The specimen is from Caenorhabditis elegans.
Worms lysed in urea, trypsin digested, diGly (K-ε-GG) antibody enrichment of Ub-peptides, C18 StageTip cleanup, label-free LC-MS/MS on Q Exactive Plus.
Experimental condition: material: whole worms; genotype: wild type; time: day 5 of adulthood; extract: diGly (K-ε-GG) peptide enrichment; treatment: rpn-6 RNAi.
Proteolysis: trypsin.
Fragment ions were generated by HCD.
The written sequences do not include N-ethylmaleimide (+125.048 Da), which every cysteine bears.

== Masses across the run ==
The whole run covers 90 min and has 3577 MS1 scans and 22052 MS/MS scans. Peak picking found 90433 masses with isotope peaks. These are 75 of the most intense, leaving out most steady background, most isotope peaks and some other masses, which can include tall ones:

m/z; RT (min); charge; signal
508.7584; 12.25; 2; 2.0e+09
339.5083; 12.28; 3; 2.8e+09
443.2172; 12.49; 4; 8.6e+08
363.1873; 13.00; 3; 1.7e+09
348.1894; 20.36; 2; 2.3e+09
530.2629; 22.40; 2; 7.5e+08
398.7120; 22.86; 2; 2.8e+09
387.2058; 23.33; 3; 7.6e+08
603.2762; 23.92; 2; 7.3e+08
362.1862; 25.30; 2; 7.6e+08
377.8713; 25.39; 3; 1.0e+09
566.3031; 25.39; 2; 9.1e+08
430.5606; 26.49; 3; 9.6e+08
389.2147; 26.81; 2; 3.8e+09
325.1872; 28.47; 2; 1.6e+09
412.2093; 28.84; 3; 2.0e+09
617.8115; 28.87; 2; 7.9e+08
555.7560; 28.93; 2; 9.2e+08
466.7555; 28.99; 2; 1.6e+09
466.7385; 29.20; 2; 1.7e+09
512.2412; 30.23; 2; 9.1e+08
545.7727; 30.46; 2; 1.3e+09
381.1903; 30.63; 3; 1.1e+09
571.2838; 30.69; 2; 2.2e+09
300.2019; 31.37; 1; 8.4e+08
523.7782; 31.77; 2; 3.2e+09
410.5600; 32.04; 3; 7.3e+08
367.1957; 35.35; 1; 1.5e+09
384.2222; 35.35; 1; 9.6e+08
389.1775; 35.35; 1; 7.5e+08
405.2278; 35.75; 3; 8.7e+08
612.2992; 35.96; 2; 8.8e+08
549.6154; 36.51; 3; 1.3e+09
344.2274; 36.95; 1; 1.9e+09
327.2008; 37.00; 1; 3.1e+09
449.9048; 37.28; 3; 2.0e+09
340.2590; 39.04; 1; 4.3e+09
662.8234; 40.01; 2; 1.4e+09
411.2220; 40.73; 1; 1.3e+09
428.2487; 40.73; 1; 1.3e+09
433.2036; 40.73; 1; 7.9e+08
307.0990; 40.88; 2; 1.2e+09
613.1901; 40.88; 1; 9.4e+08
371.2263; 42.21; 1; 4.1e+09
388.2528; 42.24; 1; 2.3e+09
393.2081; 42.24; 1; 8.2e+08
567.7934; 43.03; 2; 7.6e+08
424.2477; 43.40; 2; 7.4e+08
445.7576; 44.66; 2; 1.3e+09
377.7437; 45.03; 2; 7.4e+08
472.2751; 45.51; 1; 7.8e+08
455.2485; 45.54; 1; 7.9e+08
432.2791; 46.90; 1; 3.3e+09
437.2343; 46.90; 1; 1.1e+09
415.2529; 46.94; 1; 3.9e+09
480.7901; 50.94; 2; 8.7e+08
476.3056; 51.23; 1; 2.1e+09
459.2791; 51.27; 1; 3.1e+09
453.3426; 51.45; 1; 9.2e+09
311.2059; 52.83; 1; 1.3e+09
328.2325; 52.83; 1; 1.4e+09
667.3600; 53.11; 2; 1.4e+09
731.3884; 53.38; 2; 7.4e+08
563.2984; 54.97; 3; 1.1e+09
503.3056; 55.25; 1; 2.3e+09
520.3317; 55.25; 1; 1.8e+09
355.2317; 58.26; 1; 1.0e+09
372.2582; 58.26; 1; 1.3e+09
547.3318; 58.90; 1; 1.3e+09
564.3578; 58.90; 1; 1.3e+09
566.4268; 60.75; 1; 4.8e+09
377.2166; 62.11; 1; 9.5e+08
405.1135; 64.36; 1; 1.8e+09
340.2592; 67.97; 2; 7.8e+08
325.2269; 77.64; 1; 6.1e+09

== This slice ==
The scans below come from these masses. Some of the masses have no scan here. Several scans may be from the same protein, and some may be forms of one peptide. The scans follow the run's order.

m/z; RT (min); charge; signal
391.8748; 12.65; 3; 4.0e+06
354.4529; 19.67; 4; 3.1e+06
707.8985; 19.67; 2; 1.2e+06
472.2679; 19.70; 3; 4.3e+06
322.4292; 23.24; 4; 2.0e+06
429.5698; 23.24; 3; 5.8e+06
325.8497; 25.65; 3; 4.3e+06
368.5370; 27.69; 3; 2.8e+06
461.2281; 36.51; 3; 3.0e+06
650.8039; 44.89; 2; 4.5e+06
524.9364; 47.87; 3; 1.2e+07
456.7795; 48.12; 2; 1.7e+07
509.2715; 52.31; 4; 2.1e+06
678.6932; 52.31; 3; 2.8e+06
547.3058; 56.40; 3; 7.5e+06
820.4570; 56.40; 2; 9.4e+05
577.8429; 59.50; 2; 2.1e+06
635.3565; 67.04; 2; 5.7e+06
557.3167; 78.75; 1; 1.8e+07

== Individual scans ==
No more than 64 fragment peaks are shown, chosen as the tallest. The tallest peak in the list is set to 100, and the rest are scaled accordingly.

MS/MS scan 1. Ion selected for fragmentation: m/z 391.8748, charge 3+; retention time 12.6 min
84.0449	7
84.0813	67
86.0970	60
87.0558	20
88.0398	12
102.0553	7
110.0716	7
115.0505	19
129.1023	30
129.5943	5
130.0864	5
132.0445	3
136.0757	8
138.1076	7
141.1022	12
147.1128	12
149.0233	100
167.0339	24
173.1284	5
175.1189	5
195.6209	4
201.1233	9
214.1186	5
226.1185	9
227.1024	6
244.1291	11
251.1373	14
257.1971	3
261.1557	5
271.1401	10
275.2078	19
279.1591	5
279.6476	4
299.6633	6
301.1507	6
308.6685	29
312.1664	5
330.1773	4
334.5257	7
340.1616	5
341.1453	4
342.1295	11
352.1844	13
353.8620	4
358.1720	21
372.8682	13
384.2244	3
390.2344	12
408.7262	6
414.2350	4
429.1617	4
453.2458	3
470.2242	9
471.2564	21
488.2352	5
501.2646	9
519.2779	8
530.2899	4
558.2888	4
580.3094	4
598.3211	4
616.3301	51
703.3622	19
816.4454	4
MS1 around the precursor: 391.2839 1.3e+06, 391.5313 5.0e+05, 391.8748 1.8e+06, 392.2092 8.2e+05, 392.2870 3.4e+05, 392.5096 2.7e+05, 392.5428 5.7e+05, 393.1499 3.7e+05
First choice: DK[GG]ISPEDKK - 0.99
From: Heat shock protein hsp-1 (hsp-1, P09446)
Peak assignments:
  147.1128 y1
  275.2078 y2
  138.1076 y2^2+
  390.2344 y3
  195.6209 y3^2+
  519.2779 y4
  616.3301 y5
  308.6685 y5^2+
  703.3622 y6
  352.1844 y6^2+
  816.4454 y7
  408.7262 y7^2+
  358.1720 b2
  471.2564 b3
  558.2888 b4
  279.6476 b4^2+
  129.1023 y1-18
  130.0864 y1-17
  257.1971 y2-18
  129.5943 y2-17^2+
  501.2646 y4-18
  251.1373 y4-18^2+
  598.3211 y5-18
  299.6633 y5-18^2+
  340.1616 b2-18
  341.1453 b2-17
  453.2458 b3-18
  88.0398 a1
  330.1773 a2
  530.2899 a4
  173.1284 int(IS-28)
  201.1233 int(IS)
  227.1024 int(PE)
  244.1291 int(DK)
  342.1295 int(PED)
  429.1617 int(SPED)
  470.2242 int(PEDK)
  84.0449 immonium E-18
  84.0813 immonium K-17
  86.0970 immonium L/I
  102.0553 immonium E

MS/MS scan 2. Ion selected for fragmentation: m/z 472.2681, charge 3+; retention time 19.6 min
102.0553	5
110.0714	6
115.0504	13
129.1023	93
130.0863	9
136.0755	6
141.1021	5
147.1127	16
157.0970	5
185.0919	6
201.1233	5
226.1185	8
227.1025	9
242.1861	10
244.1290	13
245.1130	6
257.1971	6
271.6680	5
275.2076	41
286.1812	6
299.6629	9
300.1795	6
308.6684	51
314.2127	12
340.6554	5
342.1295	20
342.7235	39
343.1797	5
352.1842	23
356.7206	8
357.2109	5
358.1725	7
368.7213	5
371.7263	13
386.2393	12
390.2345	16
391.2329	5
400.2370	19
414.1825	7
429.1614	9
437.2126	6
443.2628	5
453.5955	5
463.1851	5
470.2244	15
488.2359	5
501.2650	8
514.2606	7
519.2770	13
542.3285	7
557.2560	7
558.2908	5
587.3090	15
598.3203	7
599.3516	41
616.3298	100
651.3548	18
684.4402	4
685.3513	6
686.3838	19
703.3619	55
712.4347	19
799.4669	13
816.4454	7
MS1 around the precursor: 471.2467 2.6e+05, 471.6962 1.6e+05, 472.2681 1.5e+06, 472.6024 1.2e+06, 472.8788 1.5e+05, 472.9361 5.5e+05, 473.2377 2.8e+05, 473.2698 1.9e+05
Against scan 1, this peptide measures about 241.18 Da heavier. Recurring here: scan 1's y2, y3, y4, y5, y5^2+, y6, y6^2+ and y7. Moved by the same mass, divided by the ion's charge: that scan's b2 to 599.3516 (b4 here), b3 to 712.4347 (b5 here), b4 to 799.4669 (b6 here), b4^2+ to 400.2370 (b6^2+ here).
First choice: LKDK[GG]ISPEDKK - 0.99
From: Heat shock protein hsp-1 (hsp-1, P09446)
Peak assignments:
  147.1127 y1
  275.2076 y2
  390.2345 y3
  519.2770 y4
  616.3298 y5
  308.6684 y5^2+
  703.3619 y6
  352.1842 y6^2+
  816.4454 y7
  587.3090 y9^2+
  651.3548 y10^2+
  242.1861 b2
  357.2109 b3
  599.3516 b4
  300.1795 b4^2+
  712.4347 b5
  356.7206 b5^2+
  799.4669 b6
  400.2370 b6^2+
  129.1023 y1-18
  130.0863 y1-17
  257.1971 y2-18
  501.2650 y4-18
  598.3203 y5-18
  299.6629 y5-18^2+
  685.3513 y6-18
  343.1797 y6-18^2+
  391.2329 b6-18^2+
  684.4402 a5
  157.0970 int(SP-28)
  185.0919 int(SP)
  201.1233 int(IS)
  227.1025 int(PE)
  244.1290 int(KD)
  342.1295 int(PED)
  358.1725 int(DK[GG])
  429.1614 int(SPED)
  443.2628 int(K[GG]IS)
  470.2244 int(PEDK)
  558.2908 int(DK[GG]IS)
  102.0553 immonium E

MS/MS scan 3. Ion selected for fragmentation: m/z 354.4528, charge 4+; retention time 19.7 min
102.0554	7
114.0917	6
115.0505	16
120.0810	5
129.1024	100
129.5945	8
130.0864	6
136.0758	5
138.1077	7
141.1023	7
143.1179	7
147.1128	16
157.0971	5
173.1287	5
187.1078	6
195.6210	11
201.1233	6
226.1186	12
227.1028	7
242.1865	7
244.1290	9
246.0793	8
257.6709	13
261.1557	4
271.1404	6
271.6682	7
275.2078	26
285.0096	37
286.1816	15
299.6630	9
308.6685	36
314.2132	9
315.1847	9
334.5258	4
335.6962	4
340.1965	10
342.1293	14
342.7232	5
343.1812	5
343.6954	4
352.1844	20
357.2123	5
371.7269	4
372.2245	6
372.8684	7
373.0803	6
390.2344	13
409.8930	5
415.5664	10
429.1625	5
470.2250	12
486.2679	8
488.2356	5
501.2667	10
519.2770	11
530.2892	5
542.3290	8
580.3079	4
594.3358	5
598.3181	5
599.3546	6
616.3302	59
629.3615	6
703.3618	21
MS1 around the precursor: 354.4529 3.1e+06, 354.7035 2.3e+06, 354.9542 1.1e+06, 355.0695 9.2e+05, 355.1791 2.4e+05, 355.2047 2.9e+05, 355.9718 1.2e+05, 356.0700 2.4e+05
Same neutral mass as scan 2, in a different charge state and at about the same time. Shared peaks include that scan's y1, y2, y3, y4, y5, y5^2+, y6 and y6^2+.
First choice: LKDK[GG]ISPEDKK - 0.85; else LK[GG]DKISPEDKK - 0.15
Too few site-determining ions to place the modification firmly.
From: Heat shock protein hsp-1 (hsp-1, P09446)
Peak assignments for the first candidate:
  147.1128 y1
  275.2078 y2
  138.1077 y2^2+
  390.2344 y3
  195.6210 y3^2+
  519.2770 y4
  616.3302 y5
  308.6685 y5^2+
  703.3618 y6
  352.1844 y6^2+
  242.1865 b2
  357.2123 b3
  599.3546 b4
  129.1024 y1-18
  130.0864 y1-17
  129.5945 y2-17^2+
  372.2245 y3-18
  187.1078 y3-17^2+
  501.2667 y4-18
  598.3181 y5-18
  299.6630 y5-18^2+
  343.1812 y6-18^2+
  342.1293 int(PED)
  429.1625 int(SPED)
  470.2250 int(PEDK)
  486.2679 int(KDK[GG])
  102.0554 immonium E

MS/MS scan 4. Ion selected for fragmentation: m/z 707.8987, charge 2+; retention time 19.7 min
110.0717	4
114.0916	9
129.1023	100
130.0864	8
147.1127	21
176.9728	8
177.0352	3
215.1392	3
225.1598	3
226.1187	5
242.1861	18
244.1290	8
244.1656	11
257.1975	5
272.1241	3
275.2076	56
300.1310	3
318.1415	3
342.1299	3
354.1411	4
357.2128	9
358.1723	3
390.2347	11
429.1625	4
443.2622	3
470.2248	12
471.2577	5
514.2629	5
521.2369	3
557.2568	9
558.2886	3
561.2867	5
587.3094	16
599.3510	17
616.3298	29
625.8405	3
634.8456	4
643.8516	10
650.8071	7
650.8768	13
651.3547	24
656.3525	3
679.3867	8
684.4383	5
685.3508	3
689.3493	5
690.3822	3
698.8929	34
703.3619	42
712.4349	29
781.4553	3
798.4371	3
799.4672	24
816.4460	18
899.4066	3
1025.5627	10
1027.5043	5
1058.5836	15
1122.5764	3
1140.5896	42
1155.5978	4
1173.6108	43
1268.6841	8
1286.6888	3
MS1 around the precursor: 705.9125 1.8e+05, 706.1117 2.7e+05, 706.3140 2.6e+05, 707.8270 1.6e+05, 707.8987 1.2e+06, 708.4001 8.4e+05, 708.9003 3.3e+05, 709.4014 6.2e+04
Same neutral mass as scan 2, at another charge and at about the same time. Shared peaks include that scan's y1, y2, y3, y5, y6, y7, y9^2+ and y10^2+.
First choice: LKDK[GG]ISPEDKK - 0.99
From: Heat shock protein hsp-1 (hsp-1, P09446)
Peak assignments:
  147.1127 y1
  275.2076 y2
  390.2347 y3
  616.3298 y5
  703.3619 y6
  816.4460 y7
  1058.5836 y8
  1173.6108 y9
  587.3094 y9^2+
  651.3547 y10^2+
  242.1861 b2
  357.2128 b3
  599.3510 b4
  712.4349 b5
  799.4672 b6
  1025.5627 b8
  1140.5896 b9
  1268.6841 b10
  634.8456 b10^2+
  129.1023 y1-18
  130.0864 y1-17
  257.1975 y2-18
  685.3508 y6-18
  798.4371 y7-18
  1155.5978 y9-18
  225.1598 b2-17
  781.4553 b6-18
  1122.5764 b9-18
  625.8405 b10-18^2+
  684.4383 a5
  698.8929 p-18^2+
  244.1290 int(KD)
  342.1299 int(PED)
  358.1723 int(DK[GG])
  429.1625 int(SPED)
  443.2622 int(K[GG]IS)
  470.2248 int(PEDK)
  471.2577 int(DK[GG]I)
  558.2886 int(DK[GG]IS)

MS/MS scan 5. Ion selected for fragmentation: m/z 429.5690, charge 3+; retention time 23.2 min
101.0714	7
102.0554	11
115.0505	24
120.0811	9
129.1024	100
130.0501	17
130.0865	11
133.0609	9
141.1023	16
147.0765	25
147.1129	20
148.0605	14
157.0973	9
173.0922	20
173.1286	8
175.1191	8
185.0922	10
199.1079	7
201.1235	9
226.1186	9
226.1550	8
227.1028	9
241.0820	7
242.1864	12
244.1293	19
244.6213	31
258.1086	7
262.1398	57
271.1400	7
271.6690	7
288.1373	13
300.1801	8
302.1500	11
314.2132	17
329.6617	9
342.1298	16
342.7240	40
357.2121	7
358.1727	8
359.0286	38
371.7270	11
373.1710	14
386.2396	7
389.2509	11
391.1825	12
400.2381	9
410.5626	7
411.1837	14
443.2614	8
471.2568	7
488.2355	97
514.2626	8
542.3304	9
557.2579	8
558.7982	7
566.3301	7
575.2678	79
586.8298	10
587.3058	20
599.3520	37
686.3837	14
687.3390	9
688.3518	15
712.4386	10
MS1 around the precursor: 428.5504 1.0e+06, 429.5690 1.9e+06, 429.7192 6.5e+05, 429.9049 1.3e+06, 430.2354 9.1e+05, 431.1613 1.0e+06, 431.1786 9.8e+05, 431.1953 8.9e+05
Against scan 3, this peptide measures about 128.10 Da lighter. The peaks in common include that scan's b2, b3, b4 and y1. Moved by the same mass, divided by the ion's charge: that scan's y3 to 262.1398 (y2 here), y4 to 391.1825 (y3 here), y5 to 488.2355 (y4 here), y5^2+ to 244.6213 (y4^2+ here), y6 to 575.2678 (y5 here).
First choice: LKDK[GG]ISPEDK - 0.99
From: Heat shock protein hsp-1 (hsp-1, P09446)
Peak assignments:
  147.1129 y1
  262.1398 y2
  391.1825 y3
  488.2355 y4
  244.6213 y4^2+
  575.2678 y5
  288.1373 y5^2+
  688.3518 y6
  587.3058 y9^2+
  242.1864 b2
  357.2121 b3
  599.3520 b4
  300.1801 b4^2+
  712.4386 b5
  400.2381 b6^2+
  129.1024 y1-18
  130.0865 y1-17
  244.1293 y2-18
  373.1710 y3-18
  557.2579 y5-18
  157.0973 int(SP-28)
  173.1286 int(IS-28)
  185.0922 int(SP)
  199.1079 int(PE-28)
  201.1235 int(IS)
  227.1028 int(PE)
  342.1298 int(PED)
  358.1727 int(DK[GG])
  443.2614 int(K[GG]IS)
  471.2568 int(DK[GG]I)
  102.0554 immonium E

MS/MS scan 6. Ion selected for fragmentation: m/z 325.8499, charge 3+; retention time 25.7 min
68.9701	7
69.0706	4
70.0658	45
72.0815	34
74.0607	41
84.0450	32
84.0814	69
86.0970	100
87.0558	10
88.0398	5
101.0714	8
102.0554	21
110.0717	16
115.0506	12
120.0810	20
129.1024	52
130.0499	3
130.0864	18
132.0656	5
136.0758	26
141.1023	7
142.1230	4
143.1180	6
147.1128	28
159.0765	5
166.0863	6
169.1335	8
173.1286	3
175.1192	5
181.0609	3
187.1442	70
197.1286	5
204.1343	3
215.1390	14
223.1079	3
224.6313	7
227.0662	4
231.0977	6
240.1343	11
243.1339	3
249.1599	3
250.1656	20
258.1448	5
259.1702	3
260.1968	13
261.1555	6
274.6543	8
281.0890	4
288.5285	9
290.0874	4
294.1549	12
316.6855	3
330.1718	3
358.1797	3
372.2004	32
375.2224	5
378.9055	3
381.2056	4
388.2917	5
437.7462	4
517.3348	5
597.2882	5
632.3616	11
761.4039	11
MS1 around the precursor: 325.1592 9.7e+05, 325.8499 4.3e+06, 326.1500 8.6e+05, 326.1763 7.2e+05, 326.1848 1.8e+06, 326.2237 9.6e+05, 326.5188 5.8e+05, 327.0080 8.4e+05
First choice: TIEDEKLK - 0.99
From: Heat shock protein hsp-1 (hsp-1, P09446)
Peak assignments:
  147.1128 y1
  74.0607 y1^2+
  260.1968 y2
  388.2917 y3
  517.3348 y4
  259.1702 y4^2+
  632.3616 y5
  316.6855 y5^2+
  761.4039 y6
  381.2056 y6^2+
  437.7462 y7^2+
  215.1390 b2
  129.1024 y1-18
  130.0864 y1-17
  250.1656 y4-18^2+
  372.2004 y6-18^2+
  197.1286 b2-18
  187.1442 a2
  240.1343 int(EK-18)
  243.1339 int(IE)
  258.1448 int(EK)
  84.0450 immonium E-18
  84.0814 immonium K-17
  86.0970 immonium L/I
  88.0398 immonium D
  102.0554 immonium E

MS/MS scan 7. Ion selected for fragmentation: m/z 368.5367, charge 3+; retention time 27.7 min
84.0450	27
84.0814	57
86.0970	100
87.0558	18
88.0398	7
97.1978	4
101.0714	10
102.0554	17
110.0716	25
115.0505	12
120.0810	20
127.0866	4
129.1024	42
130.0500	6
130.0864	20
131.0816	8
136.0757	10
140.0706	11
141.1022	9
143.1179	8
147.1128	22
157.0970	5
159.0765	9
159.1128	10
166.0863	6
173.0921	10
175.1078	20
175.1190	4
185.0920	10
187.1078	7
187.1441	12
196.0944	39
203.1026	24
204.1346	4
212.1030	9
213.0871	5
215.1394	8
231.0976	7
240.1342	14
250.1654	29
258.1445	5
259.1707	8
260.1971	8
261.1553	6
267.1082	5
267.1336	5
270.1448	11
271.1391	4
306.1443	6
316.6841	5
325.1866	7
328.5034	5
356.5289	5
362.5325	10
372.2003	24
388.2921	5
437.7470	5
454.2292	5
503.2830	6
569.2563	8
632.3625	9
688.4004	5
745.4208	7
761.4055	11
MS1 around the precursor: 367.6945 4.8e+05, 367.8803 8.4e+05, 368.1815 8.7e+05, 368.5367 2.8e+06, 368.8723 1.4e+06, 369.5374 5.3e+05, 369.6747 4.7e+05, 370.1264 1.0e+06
Compared with scan 6, the neutral mass is about 128.06 Da heavier. Recurring here: scan 6's y1, y2, y3, y4^2+, y5, y5^2+, y6 and y7^2+.
First choice: QTIEDEKLK - 0.99
From: Heat shock protein hsp-1 (hsp-1, P09446)
Peak assignments:
  147.1128 y1
  260.1971 y2
  388.2921 y3
  259.1707 y4^2+
  632.3625 y5
  316.6841 y5^2+
  761.4055 y6
  437.7470 y7^2+
  129.1024 y1-18
  130.0864 y1-17
  250.1654 y4-18^2+
  372.2003 y6-18^2+
  212.1030 b2-18
  213.0871 b2-17
  325.1866 b3-18
  454.2292 b4-18
  569.2563 b5-18
  101.0714 a1
  362.5325 p-18^3+
  84.0450 immonium E-18
  84.0814 immonium K-17
  86.0970 immonium L/I
  88.0398 immonium D
  102.0554 immonium E

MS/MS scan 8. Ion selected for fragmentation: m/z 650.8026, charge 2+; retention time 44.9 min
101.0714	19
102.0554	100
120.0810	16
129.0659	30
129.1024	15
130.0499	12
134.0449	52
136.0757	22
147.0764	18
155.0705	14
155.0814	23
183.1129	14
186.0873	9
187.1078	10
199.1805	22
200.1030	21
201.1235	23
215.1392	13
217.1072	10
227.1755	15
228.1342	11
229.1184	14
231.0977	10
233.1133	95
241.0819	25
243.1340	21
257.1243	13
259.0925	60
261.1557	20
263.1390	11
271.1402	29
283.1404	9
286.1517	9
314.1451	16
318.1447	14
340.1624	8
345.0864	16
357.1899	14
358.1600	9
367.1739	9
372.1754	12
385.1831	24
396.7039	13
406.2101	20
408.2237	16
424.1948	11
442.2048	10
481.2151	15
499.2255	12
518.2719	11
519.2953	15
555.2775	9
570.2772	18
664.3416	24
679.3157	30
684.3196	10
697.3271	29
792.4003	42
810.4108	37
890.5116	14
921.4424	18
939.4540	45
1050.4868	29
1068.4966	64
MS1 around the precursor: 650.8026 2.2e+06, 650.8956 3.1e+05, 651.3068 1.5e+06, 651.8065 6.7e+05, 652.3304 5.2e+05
First choice: GAAGGAGGPTIEEVD - 0.99
From: Heat shock protein hsp-1 (hsp-1, P09446)
Peak assignments:
  134.0449 y1
  233.1133 y2
  129.0659 b2
  200.1030 b3
  257.1243 b4
  314.1451 b5
  385.1831 b6
  442.2048 b7
  499.2255 b8
  697.3271 b10
  810.4108 b11
  939.4540 b12
  1068.4966 b13
  367.1739 b6-18
  424.1948 b7-18
  481.2151 b8-18
  679.3157 b10-18
  792.4003 b11-18
  921.4424 b12-18
  1050.4868 b13-18
  101.0714 a2
  286.1517 a5
  357.1899 a6
  155.0814 int(GP)
  186.0873 int(AGG)
  201.1235 int(EV-28)
  215.1392 int(TI)
  229.1184 int(EV)
  231.0977 int(EE-28)
  241.0819 int(EE-18)
  243.1340 int(IE)
  259.0925 int(EE)
  283.1404 int(AGGP)
  358.1600 int(EEV)
  372.1754 int(IEE)
  570.2772 int(PTIEE)
  102.0554 immonium E

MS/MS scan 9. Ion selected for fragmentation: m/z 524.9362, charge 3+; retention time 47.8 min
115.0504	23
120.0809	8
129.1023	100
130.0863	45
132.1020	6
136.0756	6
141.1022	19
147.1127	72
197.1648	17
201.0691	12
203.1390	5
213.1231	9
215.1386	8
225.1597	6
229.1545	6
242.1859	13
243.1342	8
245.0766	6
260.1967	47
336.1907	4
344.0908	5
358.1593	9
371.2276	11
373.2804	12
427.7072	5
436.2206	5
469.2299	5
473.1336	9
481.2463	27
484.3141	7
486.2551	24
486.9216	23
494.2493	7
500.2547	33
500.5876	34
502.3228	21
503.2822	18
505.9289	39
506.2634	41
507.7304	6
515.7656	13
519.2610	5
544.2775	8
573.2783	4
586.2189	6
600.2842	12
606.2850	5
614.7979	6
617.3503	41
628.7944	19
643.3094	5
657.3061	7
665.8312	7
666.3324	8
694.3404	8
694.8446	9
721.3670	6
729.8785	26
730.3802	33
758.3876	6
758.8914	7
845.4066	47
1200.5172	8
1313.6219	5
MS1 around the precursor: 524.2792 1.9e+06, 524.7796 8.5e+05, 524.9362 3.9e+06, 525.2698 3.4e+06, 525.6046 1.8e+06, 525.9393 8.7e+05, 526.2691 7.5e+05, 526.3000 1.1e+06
First choice: KIEDK[GG]CDEILK - 0.99
From: Heat shock protein hsp-1 (hsp-1, P09446)
Peak assignments:
  147.1127 y1
  260.1967 y2
  373.2804 y3
  502.3228 y4
  617.3503 y5
  845.4066 y6
  544.2775 y7^2+
  242.1859 b2
  371.2276 b3
  486.2551 b4
  1200.5172 b8
  657.3061 b9^2+
  129.1023 y1-18
  130.0863 y1-17
  484.3141 y4-18
  225.1597 b2-17
  469.2299 b4-17
  519.2610 p-17^3+
  358.1593 int(IED)
  473.1336 int(CDE)
  586.2189 int(CDEI)

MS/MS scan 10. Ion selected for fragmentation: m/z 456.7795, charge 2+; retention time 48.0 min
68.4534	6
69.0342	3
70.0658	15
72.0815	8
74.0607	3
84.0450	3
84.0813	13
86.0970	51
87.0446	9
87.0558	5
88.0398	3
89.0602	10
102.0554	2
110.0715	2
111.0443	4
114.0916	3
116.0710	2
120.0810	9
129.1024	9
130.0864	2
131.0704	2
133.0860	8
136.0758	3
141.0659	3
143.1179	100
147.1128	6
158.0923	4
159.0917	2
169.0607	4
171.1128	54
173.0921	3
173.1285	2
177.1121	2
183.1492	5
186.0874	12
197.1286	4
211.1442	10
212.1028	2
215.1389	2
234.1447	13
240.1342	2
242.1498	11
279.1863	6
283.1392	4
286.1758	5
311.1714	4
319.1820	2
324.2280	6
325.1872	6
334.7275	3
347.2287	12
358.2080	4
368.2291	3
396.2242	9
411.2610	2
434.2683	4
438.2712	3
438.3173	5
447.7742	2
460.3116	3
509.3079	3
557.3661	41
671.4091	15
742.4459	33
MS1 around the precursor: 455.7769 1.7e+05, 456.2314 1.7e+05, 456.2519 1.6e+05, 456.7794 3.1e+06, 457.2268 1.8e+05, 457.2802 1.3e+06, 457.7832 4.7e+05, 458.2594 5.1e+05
First choice: GLANPIISK - 0.99
From: Heat shock protein hsp-1 (hsp-1, P09446)
Peak assignments:
  147.1128 y1
  234.1447 y2
  347.2287 y3
  460.3116 y4
  557.3661 y5
  279.1863 y5^2+
  671.4091 y6
  742.4459 y7
  171.1128 b2
  242.1498 b3
  129.1024 y1-18
  130.0864 y1-17
  143.1179 a2
  447.7742 p-18^2+
  158.0923 int(AN-28)
  183.1492 int(PI-28)
  186.0874 int(AN)
  211.1442 int(PI)
  212.1028 int(NP)
  283.1392 int(ANP)
  324.2280 int(PII)
  325.1872 int(NPI)
  396.2242 int(LANP)
  411.2610 int(PIIS)
  438.2712 int(NPII)
  70.0658 immonium P
  84.0813 immonium K-17
  86.0970 immonium L/I
  87.0558 immonium N

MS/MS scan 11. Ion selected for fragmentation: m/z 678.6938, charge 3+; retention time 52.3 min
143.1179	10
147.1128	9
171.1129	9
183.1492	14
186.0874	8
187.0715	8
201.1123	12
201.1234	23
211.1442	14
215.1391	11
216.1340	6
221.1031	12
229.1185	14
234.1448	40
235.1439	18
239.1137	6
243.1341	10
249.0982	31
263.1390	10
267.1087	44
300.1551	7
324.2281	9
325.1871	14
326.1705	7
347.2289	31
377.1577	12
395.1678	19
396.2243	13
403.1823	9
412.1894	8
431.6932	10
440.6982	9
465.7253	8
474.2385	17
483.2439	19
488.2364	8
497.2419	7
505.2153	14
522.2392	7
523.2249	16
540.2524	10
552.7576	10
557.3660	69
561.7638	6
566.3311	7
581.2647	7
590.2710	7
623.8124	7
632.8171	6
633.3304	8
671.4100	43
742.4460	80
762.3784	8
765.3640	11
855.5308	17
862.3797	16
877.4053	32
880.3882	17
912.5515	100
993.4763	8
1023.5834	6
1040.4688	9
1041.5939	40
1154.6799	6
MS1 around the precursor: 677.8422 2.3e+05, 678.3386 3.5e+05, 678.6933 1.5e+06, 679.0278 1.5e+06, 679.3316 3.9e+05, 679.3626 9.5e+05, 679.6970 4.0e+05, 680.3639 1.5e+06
Relative to scan 10, the neutral mass is about 1121.52 Da heavier. The peaks in common include scan 10's y1, y2, y3, y5, y6 and y7.
First choice: EHQQK[GG]DLEGLANPIISK - 0.99
From: Heat shock protein hsp-1 (hsp-1, P09446)
Peak assignments:
  147.1128 y1
  234.1448 y2
  347.2289 y3
  557.3660 y5
  671.4100 y6
  742.4460 y7
  855.5308 y8
  912.5515 y9
  1041.5939 y10
  1154.6799 y11
  267.1087 b2
  395.1678 b3
  523.2249 b4
  765.3640 b5
  880.3882 b6
  440.6982 b6^2+
  993.4763 b7
  497.2419 b7^2+
  561.7638 b8^2+
  590.2710 b9^2+
  216.1340 y2-18
  1023.5834 y10-18
  249.0982 b2-18
  377.1577 b3-18
  505.2153 b4-18
  862.3797 b6-18
  431.6932 b6-18^2+
  488.2364 b7-18^2+
  552.7576 b8-18^2+
  581.2647 b9-18^2+
  239.1137 a2
  143.1179 int(GL-28)
  171.1129 int(GL)
  183.1492 int(PI-28)
  186.0874 int(AN)
  187.0715 int(EG)
  201.1234 int(IS)
  211.1442 int(PI)
  215.1391 int(LE-28)
  229.1185 int(DL)
  243.1341 int(LE)
  300.1551 int(LEG)
  324.2281 int(PII)
  325.1871 int(NPI)
  396.2243 int(LANP)

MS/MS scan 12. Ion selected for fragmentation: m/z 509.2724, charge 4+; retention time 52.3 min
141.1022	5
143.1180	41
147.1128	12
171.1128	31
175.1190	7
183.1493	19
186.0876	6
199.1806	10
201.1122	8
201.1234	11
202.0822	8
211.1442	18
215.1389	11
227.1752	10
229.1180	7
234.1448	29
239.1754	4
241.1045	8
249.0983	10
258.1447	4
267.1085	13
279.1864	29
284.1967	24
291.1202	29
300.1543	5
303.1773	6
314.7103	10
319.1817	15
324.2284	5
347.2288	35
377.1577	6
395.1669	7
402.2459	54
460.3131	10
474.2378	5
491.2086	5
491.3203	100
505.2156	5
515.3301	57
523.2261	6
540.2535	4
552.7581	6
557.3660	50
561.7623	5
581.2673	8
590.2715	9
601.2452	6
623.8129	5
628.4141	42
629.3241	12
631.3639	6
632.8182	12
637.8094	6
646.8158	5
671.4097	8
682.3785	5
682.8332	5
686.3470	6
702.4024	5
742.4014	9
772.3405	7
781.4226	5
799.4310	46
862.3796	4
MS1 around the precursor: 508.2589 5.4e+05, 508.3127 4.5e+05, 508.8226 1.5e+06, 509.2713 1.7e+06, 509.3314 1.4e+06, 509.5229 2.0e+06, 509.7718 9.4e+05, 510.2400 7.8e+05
The same neutral mass as scan 11, in a different charge state and at about the same time. Shared peaks include that scan's b4, b8^2+, b9^2+, y1, y2, y3, y5 and y6.
First choice: EHQQK[GG]DLEGLANPIISK - 0.99
From: Heat shock protein hsp-1 (hsp-1, P09446)
Peak assignments:
  147.1128 y1
  234.1448 y2
  347.2288 y3
  460.3131 y4
  557.3660 y5
  279.1864 y5^2+
  671.4097 y6
  267.1085 b2
  395.1669 b3
  523.2261 b4
  561.7623 b8^2+
  590.2715 b9^2+
  646.8158 b10^2+
  249.0983 b2-18
  377.1577 b3-18
  505.2156 b4-18
  862.3796 b6-18
  552.7581 b8-18^2+
  581.2673 b9-18^2+
  637.8094 b10-18^2+
  300.1543 int(LEG)
  324.2284 int(PII)

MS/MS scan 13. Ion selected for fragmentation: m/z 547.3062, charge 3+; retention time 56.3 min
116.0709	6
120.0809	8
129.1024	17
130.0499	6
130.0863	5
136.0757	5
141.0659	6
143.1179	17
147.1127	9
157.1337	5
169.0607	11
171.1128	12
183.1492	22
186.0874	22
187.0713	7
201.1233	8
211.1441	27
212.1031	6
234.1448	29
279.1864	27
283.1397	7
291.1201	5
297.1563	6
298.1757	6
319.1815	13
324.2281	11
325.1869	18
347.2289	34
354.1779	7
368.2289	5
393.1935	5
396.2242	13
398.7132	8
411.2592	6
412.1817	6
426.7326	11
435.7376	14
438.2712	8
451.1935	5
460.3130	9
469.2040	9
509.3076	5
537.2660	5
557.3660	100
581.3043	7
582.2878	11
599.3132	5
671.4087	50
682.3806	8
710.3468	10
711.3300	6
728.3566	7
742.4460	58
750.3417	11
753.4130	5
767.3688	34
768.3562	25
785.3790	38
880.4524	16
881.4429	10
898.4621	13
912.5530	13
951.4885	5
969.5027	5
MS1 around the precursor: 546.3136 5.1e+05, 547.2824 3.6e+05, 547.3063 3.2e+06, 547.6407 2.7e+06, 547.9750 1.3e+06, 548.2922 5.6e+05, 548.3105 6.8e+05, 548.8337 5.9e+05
Compared with scan 11, this peptide measures about 394.16 Da lighter. The peaks in common include scan 11's y1, y2, y3, y5, y6, y7 and y9. Moved by the same mass, divided by the ion's charge: scan 11's b7 to 599.3132 (b4 here), b9^2+ to 393.1935 (b6^2+ here).
First choice: QK[GG]DLEGLANPIISK - 0.99
From: Heat shock protein hsp-1 (hsp-1, P09446)
Peak assignments:
  147.1127 y1
  234.1448 y2
  347.2289 y3
  460.3130 y4
  557.3660 y5
  279.1864 y5^2+
  671.4087 y6
  742.4460 y7
  912.5530 y9
  599.3132 b4
  728.3566 b5
  785.3790 b6
  393.1935 b6^2+
  898.4621 b7
  969.5027 b8
  129.1024 y1-18
  130.0863 y1-17
  354.1779 b2-17
  469.2040 b3-17
  581.3043 b4-18
  582.2878 b4-17
  710.3468 b5-18
  711.3300 b5-17
  767.3688 b6-18
  768.3562 b6-17
  880.4524 b7-18
  881.4429 b7-17
  951.4885 b8-18
  143.1179 int(GL-28)
  169.0607 int(EG-18)
  171.1128 int(GL)
  183.1492 int(PI-28)
  186.0874 int(AN)
  187.0713 int(EG)
  201.1233 int(IS)
  211.1441 int(PI)
  212.1031 int(NP)
  283.1397 int(ANP)
  324.2281 int(PII)
  325.1869 int(NPI)
  396.2242 int(LANP)
  411.2592 int(PIIS)
  438.2712 int(NPII)

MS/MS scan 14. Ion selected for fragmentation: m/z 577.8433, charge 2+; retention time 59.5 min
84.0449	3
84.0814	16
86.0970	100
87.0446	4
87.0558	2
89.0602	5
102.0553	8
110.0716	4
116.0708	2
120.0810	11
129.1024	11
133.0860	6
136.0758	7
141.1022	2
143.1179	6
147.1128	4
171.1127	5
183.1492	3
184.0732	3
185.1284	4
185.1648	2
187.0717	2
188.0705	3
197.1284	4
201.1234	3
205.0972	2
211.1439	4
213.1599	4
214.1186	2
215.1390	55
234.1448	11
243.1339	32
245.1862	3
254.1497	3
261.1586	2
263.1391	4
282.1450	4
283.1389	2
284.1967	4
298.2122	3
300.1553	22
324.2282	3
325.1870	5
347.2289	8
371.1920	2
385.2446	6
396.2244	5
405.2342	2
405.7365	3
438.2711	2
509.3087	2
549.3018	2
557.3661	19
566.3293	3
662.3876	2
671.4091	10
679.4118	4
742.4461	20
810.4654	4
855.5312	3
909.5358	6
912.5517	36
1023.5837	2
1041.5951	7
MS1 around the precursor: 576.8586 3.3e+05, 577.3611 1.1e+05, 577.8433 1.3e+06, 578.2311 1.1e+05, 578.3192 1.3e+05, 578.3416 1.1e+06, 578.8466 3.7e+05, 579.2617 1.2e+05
Against scan 10, the neutral mass is about 242.13 Da heavier. Recurring here: scan 10's y1, y2, y3, y5, y6 and y7.
First choice: LEGLANPIISK - 0.99
From: Heat shock protein hsp-1 (hsp-1, P09446)
Peak assignments:
  147.1128 y1
  234.1448 y2
  347.2289 y3
  557.3661 y5
  671.4091 y6
  742.4461 y7
  855.5312 y8
  912.5517 y9
  1041.5951 y10
  243.1339 b2
  300.1553 b3
  129.1024 y1-18
  1023.5837 y10-18
  282.1450 b3-18
  215.1390 a2
  143.1179 int(GL-28)
  171.1127 int(GL)
  183.1492 int(PI-28)
  185.1284 int(LA)
  187.0717 int(EG)
  201.1234 int(IS)
  211.1439 int(PI)
  283.1389 int(ANP)
  324.2282 int(PII)
  325.1870 int(NPI)
  371.1920 int(EGLA)
  396.2244 int(LANP)
  438.2711 int(NPII)
  84.0449 immonium E-18
  84.0814 immonium K-17
  86.0970 immonium L/I
  87.0558 immonium N
  102.0553 immonium E

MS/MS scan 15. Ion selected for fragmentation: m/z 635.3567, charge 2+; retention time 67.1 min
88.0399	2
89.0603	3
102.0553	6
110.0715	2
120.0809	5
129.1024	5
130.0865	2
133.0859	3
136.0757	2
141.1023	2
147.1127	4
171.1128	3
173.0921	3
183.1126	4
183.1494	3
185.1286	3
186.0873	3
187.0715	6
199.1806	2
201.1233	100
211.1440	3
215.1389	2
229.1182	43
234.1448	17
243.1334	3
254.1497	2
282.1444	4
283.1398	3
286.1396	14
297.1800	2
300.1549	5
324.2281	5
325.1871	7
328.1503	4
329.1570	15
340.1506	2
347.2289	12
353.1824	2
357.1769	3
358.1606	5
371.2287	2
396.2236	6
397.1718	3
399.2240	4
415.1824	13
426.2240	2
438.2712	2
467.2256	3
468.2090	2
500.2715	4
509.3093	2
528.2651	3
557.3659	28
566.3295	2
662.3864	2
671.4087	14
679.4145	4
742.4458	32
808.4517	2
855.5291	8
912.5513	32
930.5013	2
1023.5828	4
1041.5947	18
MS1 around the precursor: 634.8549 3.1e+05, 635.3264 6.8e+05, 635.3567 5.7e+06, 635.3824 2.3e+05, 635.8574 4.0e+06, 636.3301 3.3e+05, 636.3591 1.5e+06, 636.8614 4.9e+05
Relative to scan 14, the neutral mass is about 115.03 Da heavier. Shared peaks include scan 14's y2, y3, y5, y6, y7, y8, y9 and y10. Moved by the same mass: scan 14's b2 to 358.1606 (b3 here), b3 to 415.1824 (b4 here).
First choice: DLEGLANPIISK - 0.99
From: Heat shock protein hsp-1 (hsp-1, P09446)
Peak assignments:
  147.1127 y1
  234.1448 y2
  347.2289 y3
  557.3659 y5
  671.4087 y6
  742.4458 y7
  855.5291 y8
  912.5513 y9
  1041.5947 y10
  229.1182 b2
  358.1606 b3
  415.1824 b4
  528.2651 b5
  129.1024 y1-18
  130.0865 y1-17
  1023.5828 y10-18
  340.1506 b3-18
  397.1718 b4-18
  88.0399 a1
  201.1233 a2
  500.2715 a5
  171.1128 int(GL)
  183.1494 int(PI-28)
  185.1286 int(LA)
  186.0873 int(AN)
  187.0715 int(EG)
  211.1440 int(PI)
  215.1389 int(LE-28)
  243.1334 int(LE)
  282.1444 int(LEG-18)
  283.1398 int(ANP)
  300.1549 int(LEG)
  324.2281 int(PII)
  325.1871 int(NPI)
  396.2236 int(LANP)
  438.2712 int(NPII)
  102.0553 immonium E

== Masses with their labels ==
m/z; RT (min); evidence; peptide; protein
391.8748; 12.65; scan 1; DK[GG]ISPEDKK; hsp-1
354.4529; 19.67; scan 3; LKDK[GG]ISPEDKK (site uncertain); hsp-1
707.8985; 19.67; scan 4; LKDK[GG]ISPEDKK; hsp-1
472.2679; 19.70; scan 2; LKDK[GG]ISPEDKK; hsp-1
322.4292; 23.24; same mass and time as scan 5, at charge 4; LKDK[GG]ISPEDK; hsp-1
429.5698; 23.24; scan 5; LKDK[GG]ISPEDK; hsp-1
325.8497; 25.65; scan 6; TIEDEKLK; hsp-1
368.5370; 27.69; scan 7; QTIEDEKLK; hsp-1
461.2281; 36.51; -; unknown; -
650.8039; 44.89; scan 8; GAAGGAGGPTIEEVD; hsp-1
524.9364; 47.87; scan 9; KIEDK[GG]CDEILK; hsp-1
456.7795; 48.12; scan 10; GLANPIISK; hsp-1
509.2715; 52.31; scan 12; EHQQK[GG]DLEGLANPIISK; hsp-1
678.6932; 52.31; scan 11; EHQQK[GG]DLEGLANPIISK; hsp-1
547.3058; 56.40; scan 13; QK[GG]DLEGLANPIISK; hsp-1
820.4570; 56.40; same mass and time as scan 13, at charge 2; QK[GG]DLEGLANPIISK; hsp-1
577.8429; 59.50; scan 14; LEGLANPIISK; hsp-1
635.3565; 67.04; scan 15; DLEGLANPIISK; hsp-1
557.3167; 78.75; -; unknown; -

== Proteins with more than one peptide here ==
- Scans 1, 2, 3, 4, 5, 6, 7, 8, 9, 10, 11, 12, 13, 14 and 15: 12 peptides of Heat shock protein hsp-1 (hsp-1, P09446). These scans cover residues 552-580, 594-610 and 626-640 of its 640 residues.